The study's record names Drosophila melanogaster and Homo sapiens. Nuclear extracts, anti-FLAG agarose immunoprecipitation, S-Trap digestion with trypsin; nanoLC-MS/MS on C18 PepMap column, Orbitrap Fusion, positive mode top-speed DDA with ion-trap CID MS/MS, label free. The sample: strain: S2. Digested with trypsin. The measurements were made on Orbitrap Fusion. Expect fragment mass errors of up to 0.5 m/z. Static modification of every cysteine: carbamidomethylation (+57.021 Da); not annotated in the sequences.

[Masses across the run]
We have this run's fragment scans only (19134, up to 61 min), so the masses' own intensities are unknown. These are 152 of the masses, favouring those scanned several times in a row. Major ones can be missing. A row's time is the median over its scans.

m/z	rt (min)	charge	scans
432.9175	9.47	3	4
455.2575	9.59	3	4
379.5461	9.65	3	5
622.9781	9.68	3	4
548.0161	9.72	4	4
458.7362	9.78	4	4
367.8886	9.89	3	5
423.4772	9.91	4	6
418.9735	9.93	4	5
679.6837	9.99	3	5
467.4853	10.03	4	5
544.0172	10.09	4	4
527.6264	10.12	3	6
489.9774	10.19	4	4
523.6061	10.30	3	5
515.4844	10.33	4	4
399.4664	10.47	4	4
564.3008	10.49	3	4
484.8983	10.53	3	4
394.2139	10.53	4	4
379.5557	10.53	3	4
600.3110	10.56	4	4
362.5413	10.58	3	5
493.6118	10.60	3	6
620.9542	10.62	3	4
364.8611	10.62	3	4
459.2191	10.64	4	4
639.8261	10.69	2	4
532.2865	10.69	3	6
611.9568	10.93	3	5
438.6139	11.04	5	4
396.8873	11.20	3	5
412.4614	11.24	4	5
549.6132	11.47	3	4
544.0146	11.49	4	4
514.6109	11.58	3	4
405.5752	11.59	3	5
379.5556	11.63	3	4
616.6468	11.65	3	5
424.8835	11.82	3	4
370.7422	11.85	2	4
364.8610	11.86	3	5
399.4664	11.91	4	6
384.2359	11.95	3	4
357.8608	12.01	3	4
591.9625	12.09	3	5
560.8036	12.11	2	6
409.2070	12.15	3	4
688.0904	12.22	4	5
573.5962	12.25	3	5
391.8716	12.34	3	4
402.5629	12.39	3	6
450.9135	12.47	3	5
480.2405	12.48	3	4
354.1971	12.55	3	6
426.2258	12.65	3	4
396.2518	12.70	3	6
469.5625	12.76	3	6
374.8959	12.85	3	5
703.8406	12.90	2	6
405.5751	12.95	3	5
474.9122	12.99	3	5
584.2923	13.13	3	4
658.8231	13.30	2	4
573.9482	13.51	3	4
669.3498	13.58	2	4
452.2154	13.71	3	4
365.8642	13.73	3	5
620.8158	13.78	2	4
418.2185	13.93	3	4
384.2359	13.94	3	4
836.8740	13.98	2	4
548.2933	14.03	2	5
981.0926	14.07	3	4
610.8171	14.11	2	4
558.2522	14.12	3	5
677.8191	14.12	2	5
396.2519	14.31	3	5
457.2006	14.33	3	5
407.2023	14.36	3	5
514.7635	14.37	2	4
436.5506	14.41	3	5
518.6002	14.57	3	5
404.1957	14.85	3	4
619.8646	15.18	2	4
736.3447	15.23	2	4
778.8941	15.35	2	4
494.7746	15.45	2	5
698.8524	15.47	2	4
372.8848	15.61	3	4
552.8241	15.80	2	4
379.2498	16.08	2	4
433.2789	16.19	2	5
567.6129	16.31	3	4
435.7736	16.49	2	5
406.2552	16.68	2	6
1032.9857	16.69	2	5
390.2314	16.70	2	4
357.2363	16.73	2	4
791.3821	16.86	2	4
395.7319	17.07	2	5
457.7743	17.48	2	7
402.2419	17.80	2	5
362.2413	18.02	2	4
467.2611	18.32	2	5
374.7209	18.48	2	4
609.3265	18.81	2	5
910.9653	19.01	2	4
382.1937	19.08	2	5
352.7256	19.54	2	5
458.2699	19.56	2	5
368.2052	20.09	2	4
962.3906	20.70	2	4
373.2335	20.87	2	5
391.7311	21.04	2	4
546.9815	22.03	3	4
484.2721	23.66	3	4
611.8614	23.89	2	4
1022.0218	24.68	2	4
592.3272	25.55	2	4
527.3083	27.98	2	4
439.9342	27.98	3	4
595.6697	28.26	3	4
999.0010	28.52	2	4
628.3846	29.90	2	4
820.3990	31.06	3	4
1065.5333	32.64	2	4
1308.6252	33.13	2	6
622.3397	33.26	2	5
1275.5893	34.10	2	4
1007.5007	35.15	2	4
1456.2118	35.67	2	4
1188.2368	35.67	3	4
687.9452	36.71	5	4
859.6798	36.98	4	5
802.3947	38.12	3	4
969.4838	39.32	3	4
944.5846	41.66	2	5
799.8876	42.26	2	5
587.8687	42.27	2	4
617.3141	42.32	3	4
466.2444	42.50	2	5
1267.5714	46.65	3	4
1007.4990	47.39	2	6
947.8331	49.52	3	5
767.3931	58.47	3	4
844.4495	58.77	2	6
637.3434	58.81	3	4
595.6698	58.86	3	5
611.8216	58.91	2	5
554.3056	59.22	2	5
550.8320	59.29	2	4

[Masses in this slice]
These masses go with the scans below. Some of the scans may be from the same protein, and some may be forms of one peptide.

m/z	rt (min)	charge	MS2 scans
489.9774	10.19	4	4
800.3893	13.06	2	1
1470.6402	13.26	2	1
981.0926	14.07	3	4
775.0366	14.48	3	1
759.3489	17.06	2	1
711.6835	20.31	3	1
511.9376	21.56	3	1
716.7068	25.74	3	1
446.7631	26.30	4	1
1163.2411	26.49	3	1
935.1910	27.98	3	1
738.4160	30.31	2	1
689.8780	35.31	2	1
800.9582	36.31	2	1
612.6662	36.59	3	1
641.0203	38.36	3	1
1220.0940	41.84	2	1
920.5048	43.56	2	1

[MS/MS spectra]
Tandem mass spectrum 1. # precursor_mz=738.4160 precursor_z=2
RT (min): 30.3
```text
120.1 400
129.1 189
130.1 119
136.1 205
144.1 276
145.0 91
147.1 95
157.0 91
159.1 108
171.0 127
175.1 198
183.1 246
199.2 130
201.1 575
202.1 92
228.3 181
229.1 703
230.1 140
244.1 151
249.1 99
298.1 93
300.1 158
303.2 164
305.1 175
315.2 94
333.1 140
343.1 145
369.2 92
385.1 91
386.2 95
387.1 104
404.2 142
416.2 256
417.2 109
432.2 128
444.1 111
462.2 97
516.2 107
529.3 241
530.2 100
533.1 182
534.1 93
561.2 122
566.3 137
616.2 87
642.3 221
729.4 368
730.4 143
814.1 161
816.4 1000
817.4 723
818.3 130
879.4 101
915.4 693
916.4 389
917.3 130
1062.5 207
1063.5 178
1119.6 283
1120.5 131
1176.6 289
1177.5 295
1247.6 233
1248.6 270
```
Interpreted peaks:
816.4  y7
229.1  b2
915.4  y8
201.1  a2
120.1  imm F
916.4  y8 isotope
1176.6  y11
1119.6  y10
416.2  y3
529.3  y4
1247.6  y12
642.3  y5
1062.5  y9
175.1  y1
533.1  a6
303.2  y2
300.1  b3
1120.5  y10 isotope
561.2  b6
530.2  y4 isotope
386.2  a5
157.0  y1-H2O
Sequences that fit: {"VEAGGFVSSLLLQR": "near certain"}
Protein: Misexpression suppressor of ras 4, isoform A (MESR4, A1ZAV3)

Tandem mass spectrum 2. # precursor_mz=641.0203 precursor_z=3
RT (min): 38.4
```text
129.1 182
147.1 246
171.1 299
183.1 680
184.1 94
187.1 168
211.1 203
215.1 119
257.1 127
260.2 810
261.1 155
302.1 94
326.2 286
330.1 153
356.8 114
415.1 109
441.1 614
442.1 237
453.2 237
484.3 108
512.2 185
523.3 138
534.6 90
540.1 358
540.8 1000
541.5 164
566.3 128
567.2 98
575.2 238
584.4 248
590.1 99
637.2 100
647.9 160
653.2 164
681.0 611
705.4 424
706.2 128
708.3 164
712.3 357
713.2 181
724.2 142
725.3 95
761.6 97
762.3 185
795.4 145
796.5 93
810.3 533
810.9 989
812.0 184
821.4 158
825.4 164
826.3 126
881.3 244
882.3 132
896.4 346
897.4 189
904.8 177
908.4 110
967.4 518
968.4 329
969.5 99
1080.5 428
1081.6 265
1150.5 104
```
Interpreted peaks:
540.8  y10 2+
810.9  y15 2+
260.2  y2
967.4  y9
1080.5  y10
705.4  y13 2+
712.3  y6
896.4  y8
968.4  y9 isotope
171.1  b2
1081.6  y10 isotope
147.1  y1
575.2  y5
897.4  y8 isotope
762.3  y14 2+
512.2  b5
713.2  y6 isotope
708.3  b14-H2O 2+
825.4  y7
647.9  y12 2+
724.2  b7-H2O
356.8  y6 2+
484.3  y9 2+
302.1  b3
Sequences that fit: {"LGMPIDDVIAAIHSLDLK": "near certain"}
Protein: Formin-like protein (Frl, Q9VUC6)

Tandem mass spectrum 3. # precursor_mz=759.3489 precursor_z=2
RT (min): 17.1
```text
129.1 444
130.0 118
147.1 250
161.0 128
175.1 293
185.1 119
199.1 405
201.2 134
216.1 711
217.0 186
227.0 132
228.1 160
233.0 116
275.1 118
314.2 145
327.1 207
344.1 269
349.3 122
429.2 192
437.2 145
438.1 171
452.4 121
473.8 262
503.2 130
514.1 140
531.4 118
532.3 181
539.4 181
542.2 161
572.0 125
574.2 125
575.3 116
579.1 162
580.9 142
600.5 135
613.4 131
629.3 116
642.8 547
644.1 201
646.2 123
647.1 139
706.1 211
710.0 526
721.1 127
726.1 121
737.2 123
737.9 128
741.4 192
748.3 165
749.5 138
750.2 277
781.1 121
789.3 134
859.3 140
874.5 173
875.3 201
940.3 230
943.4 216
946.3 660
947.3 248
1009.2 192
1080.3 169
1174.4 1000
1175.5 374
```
Interpreted peaks:
1174.4  y10
216.1  b2
946.3  y8
642.8  y11-H2O 2+
199.1  b2-NH3
1175.5  y10 isotope
175.1  y1
750.2  precursor-H2O 2+
344.1  b3
473.8  y8 2+
947.3  y8 isotope
327.1  b3-NH3
532.3  y4
539.4  y9 2+
748.3  y6
514.1  y4-H2O
647.1  y5
629.3  y5-H2O
Sequences that fit: {"SQQPMPTTDELDR": "near certain"}
Protein: Formin-like protein (Frl, Q9VUC6)

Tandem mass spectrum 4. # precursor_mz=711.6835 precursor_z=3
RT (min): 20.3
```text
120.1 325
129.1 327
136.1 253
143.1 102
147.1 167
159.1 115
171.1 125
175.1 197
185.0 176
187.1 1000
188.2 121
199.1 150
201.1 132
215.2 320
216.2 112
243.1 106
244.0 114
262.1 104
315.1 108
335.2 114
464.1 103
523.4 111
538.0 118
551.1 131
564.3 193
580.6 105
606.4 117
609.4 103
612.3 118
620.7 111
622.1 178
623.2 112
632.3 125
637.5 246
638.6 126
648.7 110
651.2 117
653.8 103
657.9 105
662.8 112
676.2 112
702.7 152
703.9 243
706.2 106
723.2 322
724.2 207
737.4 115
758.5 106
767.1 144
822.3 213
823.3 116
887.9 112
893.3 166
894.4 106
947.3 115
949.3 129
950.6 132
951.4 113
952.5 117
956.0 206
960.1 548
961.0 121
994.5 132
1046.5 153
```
Interpreted peaks:
187.1  a2
960.1  y20 2+
129.1  y1-H2O
723.2  y7
215.2  b2
822.3  y8
564.3  b12 2+
622.1  y6
147.1  y1
893.3  y9
551.1  y5
823.3  y8 isotope
244.0  a3
335.2  y3
887.9  y18 2+
620.7  b13 2+
894.4  y9 isotope
758.5  y15 2+
464.1  y4
Sequences that fit: {"TLGSGSDHSGIDLAVTASESTK": "near certain"}
Protein: Transcription factor Ken (ken, O77459)

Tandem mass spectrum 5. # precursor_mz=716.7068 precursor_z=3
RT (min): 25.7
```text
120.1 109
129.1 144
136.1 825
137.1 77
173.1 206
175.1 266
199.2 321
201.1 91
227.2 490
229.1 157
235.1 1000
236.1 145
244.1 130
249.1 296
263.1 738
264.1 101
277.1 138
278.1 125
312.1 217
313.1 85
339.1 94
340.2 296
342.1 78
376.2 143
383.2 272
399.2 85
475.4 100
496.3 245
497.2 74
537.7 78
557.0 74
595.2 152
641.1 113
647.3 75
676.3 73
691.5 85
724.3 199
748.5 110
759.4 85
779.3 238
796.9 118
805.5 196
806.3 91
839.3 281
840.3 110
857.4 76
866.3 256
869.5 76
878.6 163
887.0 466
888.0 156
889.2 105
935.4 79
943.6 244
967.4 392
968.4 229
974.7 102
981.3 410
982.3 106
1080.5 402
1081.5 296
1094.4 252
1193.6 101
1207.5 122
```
Interpreted peaks:
235.1  a2
136.1  imm Y
263.1  b2
887.0  y15 2+
1080.5  y9
967.4  y8
1081.5  y9 isotope
839.3  y7
383.2  y3
175.1  y1
496.3  y4
943.6  y16 2+
968.4  y8 isotope
312.1  y2
724.3  y6
805.5  y14 2+
595.2  y5
376.2  b3
641.1  y11 2+
840.3  y7 isotope
748.5  y13 2+
1193.6  y10
691.5  y12 2+
497.2  y4 isotope
Sequences that fit: {"VYIYNNTSIIQDEVLAHR": "near certain"}
Protein: DNA-directed RNA polymerases I and III subunit RPAC1 (Polr1C, Q9VMX3)

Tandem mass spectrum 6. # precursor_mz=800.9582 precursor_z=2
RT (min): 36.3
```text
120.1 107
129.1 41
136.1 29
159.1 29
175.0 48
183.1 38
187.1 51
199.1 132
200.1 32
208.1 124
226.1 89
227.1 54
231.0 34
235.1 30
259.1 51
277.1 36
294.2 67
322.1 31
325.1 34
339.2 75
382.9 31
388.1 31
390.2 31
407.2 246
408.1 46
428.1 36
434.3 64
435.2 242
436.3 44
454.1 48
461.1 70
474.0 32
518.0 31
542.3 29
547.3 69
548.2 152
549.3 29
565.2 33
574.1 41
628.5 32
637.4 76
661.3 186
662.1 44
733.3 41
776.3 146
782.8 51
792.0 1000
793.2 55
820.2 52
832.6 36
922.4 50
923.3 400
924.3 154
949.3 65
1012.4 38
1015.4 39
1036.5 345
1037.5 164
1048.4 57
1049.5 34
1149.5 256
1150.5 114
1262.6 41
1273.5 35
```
Interpreted peaks:
792.0  precursor-H2O 2+
923.3  y9
1036.5  y10
1149.5  y11
435.2  b4-NH3
661.3  y7
1037.5  y10 isotope
924.3  y9 isotope
548.2  b5-NH3
776.3  y8
208.1  b2-H2O
1150.5  y11 isotope
120.1  imm F
226.1  b2
339.2  b3
461.1  y5
547.3  b5-H2O
434.3  b4-H2O
922.4  b8-H2O
175.0  y1
436.3  b4-NH3 isotope
662.1  y7 isotope
574.1  y6
1262.6  y12
565.2  b5
390.2  y4
322.1  b3-NH3
549.3  b5-NH3 isotope
Sequences that fit: {"QPLILIFDSLAGASR": "near certain"}
Protein: LD13895p (velo, Q9VRY4)

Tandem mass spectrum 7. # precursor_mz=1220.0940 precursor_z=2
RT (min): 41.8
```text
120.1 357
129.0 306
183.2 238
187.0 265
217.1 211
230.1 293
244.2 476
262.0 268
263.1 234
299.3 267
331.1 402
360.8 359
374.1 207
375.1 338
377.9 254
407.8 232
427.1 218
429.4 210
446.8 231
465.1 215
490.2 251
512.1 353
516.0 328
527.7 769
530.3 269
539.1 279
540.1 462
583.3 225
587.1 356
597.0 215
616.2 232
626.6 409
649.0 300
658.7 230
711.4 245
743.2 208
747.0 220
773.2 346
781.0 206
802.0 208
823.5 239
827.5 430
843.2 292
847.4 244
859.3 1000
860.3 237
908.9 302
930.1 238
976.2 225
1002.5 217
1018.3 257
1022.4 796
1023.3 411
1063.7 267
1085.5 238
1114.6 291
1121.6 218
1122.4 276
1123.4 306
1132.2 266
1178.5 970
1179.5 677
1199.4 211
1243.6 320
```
Interpreted peaks:
859.3  y8
1178.5  y11
1022.4  y9
1179.5  y11 isotope
1023.3  y9 isotope
331.1  a3
120.1  imm F
773.2  b7
375.1  y3-H2O
1018.3  b9-NH3
860.3  y8 isotope
616.2  a6
1121.6  y10
Sequences that fit: {"NDEDGLEFDLIGVYPAIANAFR": "very likely"}
Protein: DNA-directed RNA polymerases I and III subunit RPAC1 (Polr1C, Q9VMX3)

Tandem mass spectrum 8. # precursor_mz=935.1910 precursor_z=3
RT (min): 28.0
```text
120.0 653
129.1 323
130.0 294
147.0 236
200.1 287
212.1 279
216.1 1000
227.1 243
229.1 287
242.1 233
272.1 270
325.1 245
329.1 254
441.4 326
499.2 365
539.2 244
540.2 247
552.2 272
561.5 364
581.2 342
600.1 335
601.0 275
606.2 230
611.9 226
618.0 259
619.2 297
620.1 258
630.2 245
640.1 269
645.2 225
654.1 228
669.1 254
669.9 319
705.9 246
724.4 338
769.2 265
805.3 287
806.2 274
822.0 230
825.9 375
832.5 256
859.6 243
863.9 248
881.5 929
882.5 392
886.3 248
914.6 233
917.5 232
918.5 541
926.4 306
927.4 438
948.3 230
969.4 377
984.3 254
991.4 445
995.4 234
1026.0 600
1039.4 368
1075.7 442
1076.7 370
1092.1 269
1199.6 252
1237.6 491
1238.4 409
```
Interpreted peaks:
216.1  b2
881.5  y8
1026.0  y20 2+
918.5  y18 2+
1237.6  y12
1238.4  y12 isotope
882.5  y8 isotope
969.4  y19 2+
825.9  y24 3+
1039.4  y10
724.4  b14-H2O 2+
600.1  y5
669.9  y13 2+
926.4  b18 2+
619.2  y12 2+
272.1  y2
832.5  b16 2+
329.1  b3
540.2  b5
917.5  b18-H2O 2+
Sequences that fit: {"TNLPNLTITPSVTITPTSAPPSSLKPR": "near certain"}
Protein: Simjang, isoform E (simj, M9PF79)

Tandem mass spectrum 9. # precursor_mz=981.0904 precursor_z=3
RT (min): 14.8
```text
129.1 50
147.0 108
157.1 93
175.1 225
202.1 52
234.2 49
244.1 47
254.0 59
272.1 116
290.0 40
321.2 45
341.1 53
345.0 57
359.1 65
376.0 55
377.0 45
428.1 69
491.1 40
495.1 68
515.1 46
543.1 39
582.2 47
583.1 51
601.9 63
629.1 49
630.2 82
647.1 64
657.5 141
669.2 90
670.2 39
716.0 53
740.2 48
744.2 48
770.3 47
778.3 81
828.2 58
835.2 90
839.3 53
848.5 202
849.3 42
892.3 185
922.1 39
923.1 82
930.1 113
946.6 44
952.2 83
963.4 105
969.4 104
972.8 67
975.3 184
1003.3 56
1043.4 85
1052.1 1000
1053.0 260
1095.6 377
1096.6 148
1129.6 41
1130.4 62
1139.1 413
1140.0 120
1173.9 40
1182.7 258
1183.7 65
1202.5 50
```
Interpreted peaks:
1052.1  y20 2+
1139.1  y22 2+
1095.6  y21 2+
1182.7  y23 2+
175.1  b2
848.5  y17 2+
975.3  precursor-H2O 3+
657.5  y14 2+
272.1  b3-H2O
930.1  y18 2+
147.0  y1
157.1  b2-H2O
669.2  y7
1043.4  y20-NH3 2+ or y20-H2O 2+
952.2  y28 3+
923.1  y27 3+
495.1  y5
359.1  b4-H2O
647.1  b7-H2O
1003.3  y19 2+
839.3  b9
129.1  y1-H2O
234.2  y2
740.2  y8
582.2  y6
770.3  y16 2+
321.2  y3
1129.6  y12
290.0  b3
670.2  y7 isotope
Sequences that fit: {"SSN(deam)SSNSSSPFYRPEPSSSTNASSSSSSK": "very likely"}
Protein: Integrator complex subunit 12 (IntS12, Q9VBB3)

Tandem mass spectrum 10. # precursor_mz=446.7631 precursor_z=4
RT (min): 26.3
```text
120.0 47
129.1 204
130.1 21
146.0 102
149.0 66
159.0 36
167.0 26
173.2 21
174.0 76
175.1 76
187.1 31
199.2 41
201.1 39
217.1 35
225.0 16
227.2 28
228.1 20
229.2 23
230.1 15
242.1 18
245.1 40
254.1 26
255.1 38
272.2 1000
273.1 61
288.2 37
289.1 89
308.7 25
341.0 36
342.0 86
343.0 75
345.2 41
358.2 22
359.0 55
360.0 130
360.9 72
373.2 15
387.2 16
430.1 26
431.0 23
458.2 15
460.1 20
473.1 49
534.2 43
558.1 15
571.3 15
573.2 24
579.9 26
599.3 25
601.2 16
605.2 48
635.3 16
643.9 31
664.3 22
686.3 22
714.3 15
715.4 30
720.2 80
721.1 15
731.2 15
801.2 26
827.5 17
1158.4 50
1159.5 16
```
Interpreted peaks:
272.2  y2
120.0  imm F
199.2  a2
255.1  y2-NH3
715.4  y12 2+
227.2  b2
254.1  y2-H2O
308.7  y5 2+
827.5  b7
Sequences that fit: {"ILKPFIDLLDTKDPR": "near certain"}
Protein: Importin subunit alpha (Pen, P52295)

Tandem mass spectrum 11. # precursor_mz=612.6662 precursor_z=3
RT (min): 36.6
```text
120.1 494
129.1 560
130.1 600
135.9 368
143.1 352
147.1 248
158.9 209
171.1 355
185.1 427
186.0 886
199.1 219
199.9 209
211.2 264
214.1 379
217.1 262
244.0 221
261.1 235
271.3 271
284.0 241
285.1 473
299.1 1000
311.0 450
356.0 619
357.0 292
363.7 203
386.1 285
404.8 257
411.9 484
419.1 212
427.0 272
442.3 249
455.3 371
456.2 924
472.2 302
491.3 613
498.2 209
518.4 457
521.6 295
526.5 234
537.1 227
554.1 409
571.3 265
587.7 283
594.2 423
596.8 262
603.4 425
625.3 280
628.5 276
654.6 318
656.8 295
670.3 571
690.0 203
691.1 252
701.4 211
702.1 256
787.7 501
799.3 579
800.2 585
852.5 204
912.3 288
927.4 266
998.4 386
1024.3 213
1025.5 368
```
Interpreted peaks:
299.1  b3
456.2  y4
799.3  y7
670.3  y6
129.1  y1-H2O
185.1  b2
554.1  b6
998.4  y9
455.3  b11 2+
625.3  b7
927.4  y8
571.3  y5
147.1  y1
537.1  b6-NH3
Sequences that fit: {"(ac)-AANIAAAAAAAQEVDPVLK": "near certain"}
Protein: Integrator complex subunit 12 (IntS12, Q9VBB3)

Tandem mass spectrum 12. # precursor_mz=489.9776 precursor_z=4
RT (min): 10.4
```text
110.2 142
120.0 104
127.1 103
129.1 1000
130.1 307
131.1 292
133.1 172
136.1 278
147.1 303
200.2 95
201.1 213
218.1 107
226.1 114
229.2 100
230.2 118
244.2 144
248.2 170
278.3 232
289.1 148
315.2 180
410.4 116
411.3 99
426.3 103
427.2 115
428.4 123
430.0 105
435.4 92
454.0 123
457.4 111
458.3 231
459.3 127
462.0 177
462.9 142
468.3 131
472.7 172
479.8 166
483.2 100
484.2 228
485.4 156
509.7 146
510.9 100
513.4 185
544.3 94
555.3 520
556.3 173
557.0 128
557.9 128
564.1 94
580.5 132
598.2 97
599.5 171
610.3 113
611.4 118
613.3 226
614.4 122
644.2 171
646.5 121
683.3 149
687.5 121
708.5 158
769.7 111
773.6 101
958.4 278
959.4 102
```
Interpreted peaks:
129.1  y1-H2O
555.3  y5
147.1  y1
136.1  imm Y
458.3  y4
556.3  y5 isotope
248.2  y2
289.1  b3
110.2  imm H
769.7  y12 2+
218.1  b2
Sequences that fit: {"CGAMYHQECHKPPITK": "near certain"}
Protein: Integrator complex subunit 12 (IntS12, Q9VBB3)

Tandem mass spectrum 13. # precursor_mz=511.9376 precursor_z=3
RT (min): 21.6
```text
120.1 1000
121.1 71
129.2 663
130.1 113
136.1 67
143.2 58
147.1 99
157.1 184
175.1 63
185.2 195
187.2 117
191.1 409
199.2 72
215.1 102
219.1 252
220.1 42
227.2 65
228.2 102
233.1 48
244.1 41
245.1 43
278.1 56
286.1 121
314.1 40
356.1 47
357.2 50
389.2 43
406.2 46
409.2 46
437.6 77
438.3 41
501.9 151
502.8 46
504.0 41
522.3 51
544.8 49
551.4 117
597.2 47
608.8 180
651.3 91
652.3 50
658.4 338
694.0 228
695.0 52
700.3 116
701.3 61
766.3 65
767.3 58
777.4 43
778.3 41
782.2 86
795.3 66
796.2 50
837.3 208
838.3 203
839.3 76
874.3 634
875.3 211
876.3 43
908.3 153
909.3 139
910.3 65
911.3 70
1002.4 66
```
Interpreted peaks:
120.1  imm F
129.2  y1-H2O
874.3  y7
191.1  a2
658.4  y11 2+
219.1  b2
694.0  y12 2+
875.3  y7 isotope
608.8  y10 2+
501.9  y8 2+
551.4  y9 2+
147.1  y1
1002.4  y8
278.1  y2
406.2  y3
777.4  y6
Sequences that fit: {"FAVDVKPEEIQMK": "near certain"}
Protein: RE17389p (Dmel\CG7239, Q9VMM3)

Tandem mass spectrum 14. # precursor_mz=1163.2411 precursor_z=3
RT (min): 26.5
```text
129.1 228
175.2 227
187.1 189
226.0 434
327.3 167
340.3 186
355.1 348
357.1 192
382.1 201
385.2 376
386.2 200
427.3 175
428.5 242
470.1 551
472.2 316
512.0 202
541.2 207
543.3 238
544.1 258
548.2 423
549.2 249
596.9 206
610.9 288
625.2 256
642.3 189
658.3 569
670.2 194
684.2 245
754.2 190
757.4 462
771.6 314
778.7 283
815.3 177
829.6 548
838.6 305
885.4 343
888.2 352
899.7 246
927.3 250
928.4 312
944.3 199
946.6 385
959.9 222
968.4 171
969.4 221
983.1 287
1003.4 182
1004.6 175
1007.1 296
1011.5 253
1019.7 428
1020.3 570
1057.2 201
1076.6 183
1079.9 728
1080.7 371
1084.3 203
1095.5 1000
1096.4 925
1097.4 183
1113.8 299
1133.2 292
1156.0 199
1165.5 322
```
Interpreted peaks:
1095.5  y10
1020.3  y18 2+
658.3  y6
757.4  y7
548.2  y10 2+
385.2  y3
885.4  y8
472.2  y4 or b4
543.3  y5 or b5
175.2  y1
959.9  b19 2+
642.3  b6
Sequences that fit: {"IKTEAVSSSTSGSLTPQEDVDMEPLQVDASPIR": "very likely"}
Protein: MIP15309p (kuk-RB, D3DML4)

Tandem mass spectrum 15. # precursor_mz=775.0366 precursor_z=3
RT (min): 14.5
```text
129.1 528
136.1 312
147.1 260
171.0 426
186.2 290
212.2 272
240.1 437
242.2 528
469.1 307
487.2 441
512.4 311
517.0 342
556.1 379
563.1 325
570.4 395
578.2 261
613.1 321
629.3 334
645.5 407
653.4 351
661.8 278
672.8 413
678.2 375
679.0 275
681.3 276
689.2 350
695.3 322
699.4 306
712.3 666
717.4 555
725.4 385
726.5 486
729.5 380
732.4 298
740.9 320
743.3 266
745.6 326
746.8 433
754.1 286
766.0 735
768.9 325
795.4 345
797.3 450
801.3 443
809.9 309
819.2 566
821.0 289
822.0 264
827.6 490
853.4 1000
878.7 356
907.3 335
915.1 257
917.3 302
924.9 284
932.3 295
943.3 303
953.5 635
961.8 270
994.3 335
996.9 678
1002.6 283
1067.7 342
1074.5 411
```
Interpreted peaks:
853.4  y17 2+
996.9  y20 2+
953.5  y19 2+
689.2  y13 2+
795.4  y8
809.9  y16 2+
932.3  y9
681.3  y7
Sequences that fit: {"STAASSLSAIGGMEKHNSSGTSSR": "very likely"}
Protein: Integrator complex subunit 12 (IntS12, Q9VBB3)

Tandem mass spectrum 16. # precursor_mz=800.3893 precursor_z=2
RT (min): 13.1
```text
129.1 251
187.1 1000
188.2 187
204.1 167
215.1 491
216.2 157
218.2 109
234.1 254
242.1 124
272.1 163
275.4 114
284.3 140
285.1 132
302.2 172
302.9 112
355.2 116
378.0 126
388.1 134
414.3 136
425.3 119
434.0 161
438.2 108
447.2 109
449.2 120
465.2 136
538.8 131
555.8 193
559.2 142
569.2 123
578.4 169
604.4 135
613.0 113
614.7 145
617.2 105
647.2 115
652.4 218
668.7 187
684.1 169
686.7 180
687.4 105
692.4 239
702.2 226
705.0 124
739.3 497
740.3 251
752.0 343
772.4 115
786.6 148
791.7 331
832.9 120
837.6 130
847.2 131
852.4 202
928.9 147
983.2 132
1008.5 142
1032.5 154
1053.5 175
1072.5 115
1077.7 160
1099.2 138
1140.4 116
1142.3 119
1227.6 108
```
Interpreted peaks:
187.1  a2
739.3  y7
215.1  b2
791.7  precursor-H2O 2+
234.1  y2
129.1  y1-H2O
740.3  y7 isotope
852.4  y8
1053.5  y10
302.2  b3
1032.5  b11-NH3
1140.4  y11
355.2  b4-H2O
1227.6  y12
Sequences that fit: {"TLSASSSNISTTSESK": "near certain"}
Protein: LD20892p (Myd88, Q7K105)

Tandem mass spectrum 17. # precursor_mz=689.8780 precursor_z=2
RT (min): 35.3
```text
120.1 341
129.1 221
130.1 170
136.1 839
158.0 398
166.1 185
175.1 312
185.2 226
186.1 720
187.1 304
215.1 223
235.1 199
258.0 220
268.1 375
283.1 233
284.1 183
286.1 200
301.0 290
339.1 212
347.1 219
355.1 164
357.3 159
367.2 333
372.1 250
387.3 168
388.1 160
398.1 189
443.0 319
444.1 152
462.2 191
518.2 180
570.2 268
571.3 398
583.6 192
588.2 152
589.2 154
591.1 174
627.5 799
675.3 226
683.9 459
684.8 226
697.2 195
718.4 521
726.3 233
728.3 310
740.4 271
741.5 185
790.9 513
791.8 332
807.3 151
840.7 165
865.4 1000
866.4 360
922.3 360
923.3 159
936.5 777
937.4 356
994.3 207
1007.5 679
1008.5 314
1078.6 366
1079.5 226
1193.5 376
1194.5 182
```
Interpreted peaks:
865.4  y7
936.5  y8
186.1  b2
1007.5  y9
718.4  y6
571.3  y5
158.0  a2
1193.5  y11
1078.6  y10
866.4  y7 isotope
937.4  y8 isotope
120.1  imm F
443.0  b5
1008.5  y9 isotope
175.1  y1
301.0  b3
372.1  b4
283.1  b3-H2O
1079.5  y10 isotope
1194.5  y11 isotope
387.3  y3
355.1  b4-NH3
Sequences that fit: {"NADAAAFFALIVR": "near certain"}
Protein: Formin-like protein (Frl, Q9VUC6)

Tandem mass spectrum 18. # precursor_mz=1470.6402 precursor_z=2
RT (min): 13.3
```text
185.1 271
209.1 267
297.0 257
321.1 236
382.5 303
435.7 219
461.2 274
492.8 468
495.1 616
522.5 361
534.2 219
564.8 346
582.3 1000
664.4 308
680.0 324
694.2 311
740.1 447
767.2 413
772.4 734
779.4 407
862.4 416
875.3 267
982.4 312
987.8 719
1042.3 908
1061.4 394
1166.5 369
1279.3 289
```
Relative to scan 9, this peptide measures about 0.98 Da lighter. Recurring here: that scan's y3, y5, y6 and y8.
Interpreted peaks:
582.3  y6
1042.3  y11
495.1  y5
740.1  y8
321.1  y3
Sequences that fit: {"SSNSSNSSSPFYRPEPSSSTNASSSSSSK": "very likely"}
Protein: Integrator complex subunit 12 (IntS12, Q9VBB3)

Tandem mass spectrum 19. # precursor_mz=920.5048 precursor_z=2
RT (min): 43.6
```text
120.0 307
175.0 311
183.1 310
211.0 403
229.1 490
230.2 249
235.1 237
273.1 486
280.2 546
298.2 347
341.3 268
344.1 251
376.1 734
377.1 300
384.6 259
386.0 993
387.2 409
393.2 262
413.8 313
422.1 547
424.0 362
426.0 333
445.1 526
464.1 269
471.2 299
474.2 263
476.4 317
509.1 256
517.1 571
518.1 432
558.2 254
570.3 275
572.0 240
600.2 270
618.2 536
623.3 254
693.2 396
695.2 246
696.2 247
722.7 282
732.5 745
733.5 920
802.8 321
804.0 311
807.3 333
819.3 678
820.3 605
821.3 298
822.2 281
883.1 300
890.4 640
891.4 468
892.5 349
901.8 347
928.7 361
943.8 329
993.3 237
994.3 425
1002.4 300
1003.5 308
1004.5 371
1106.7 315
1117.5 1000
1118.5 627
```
Interpreted peaks:
1117.5  y10
732.5  y6
376.1  b3
819.3  y7
890.4  y8
1118.5  y10 isotope
891.4  y8 isotope
175.0  y1
1003.5  y9
471.2  y4-NH3
695.2  a6
235.1  a2
Sequences that fit: {"FDLFSLNLASPFSLLR": "very likely"}
Protein: MIP15309p (kuk-RB, D3DML4)

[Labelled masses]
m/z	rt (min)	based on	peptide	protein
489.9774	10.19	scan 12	CGAMYHQECHKPPITK	IntS12
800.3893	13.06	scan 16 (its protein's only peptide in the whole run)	TLSASSSNISTTSESK	Myd88 (rests on one peptide)
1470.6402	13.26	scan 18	SSNSSNSSSPFYRPEPSSSTNASSSSSSK	IntS12
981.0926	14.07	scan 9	SSN(deam)SSNSSSPFYRPEPSSSTNASSSSSSK	IntS12
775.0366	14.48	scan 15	STAASSLSAIGGMEKHNSSGTSSR	IntS12
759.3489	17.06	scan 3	SQQPMPTTDELDR	Frl
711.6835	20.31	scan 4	TLGSGSDHSGIDLAVTASESTK	ken
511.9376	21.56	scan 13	FAVDVKPEEIQMK	RE17389p (Q9VMM3)
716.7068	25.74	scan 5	VYIYNNTSIIQDEVLAHR	Polr1C
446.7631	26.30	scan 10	ILKPFIDLLDTKDPR	Pen
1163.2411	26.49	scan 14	IKTEAVSSSTSGSLTPQEDVDMEPLQVDASPIR	kuk-RB
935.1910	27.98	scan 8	TNLPNLTITPSVTITPTSAPPSSLKPR	simj
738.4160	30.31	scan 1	VEAGGFVSSLLLQR	MESR4
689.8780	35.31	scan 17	NADAAAFFALIVR	Frl
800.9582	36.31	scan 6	QPLILIFDSLAGASR	velo
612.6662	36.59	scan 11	(ac)-AANIAAAAAAAQEVDPVLK	IntS12
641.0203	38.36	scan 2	LGMPIDDVIAAIHSLDLK	Frl
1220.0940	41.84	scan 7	NDEDGLEFDLIGVYPAIANAFR	Polr1C
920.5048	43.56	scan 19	FDLFSLNLASPFSLLR	kuk-RB

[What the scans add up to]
- Scans 2, 3 and 17: 3 peptides of Formin-like protein (Frl, Q9VUC6). These scans cover residues 74-86, 787-804 and 1045-1057 of its 1183 residues.
- Scans 5 and 7: 2 peptides of DNA-directed RNA polymerases I and III subunit RPAC1 (Polr1C, Q9VMX3). These scans cover residues 48-69 and 84-101 of its 333 residues.
- Scans 9, 11, 12, 15 and 18: 4 peptides of Integrator complex subunit 12 (IntS12, Q9VBB3). These scans cover residues 2-20, 151-166, 225-253 and 275-298 of its 328 residues.
- Scans 14 and 19: 2 peptides of MIP15309p (kuk-RB, D3DML4). These scans cover residues 305-337 and 483-498 of its 608 residues.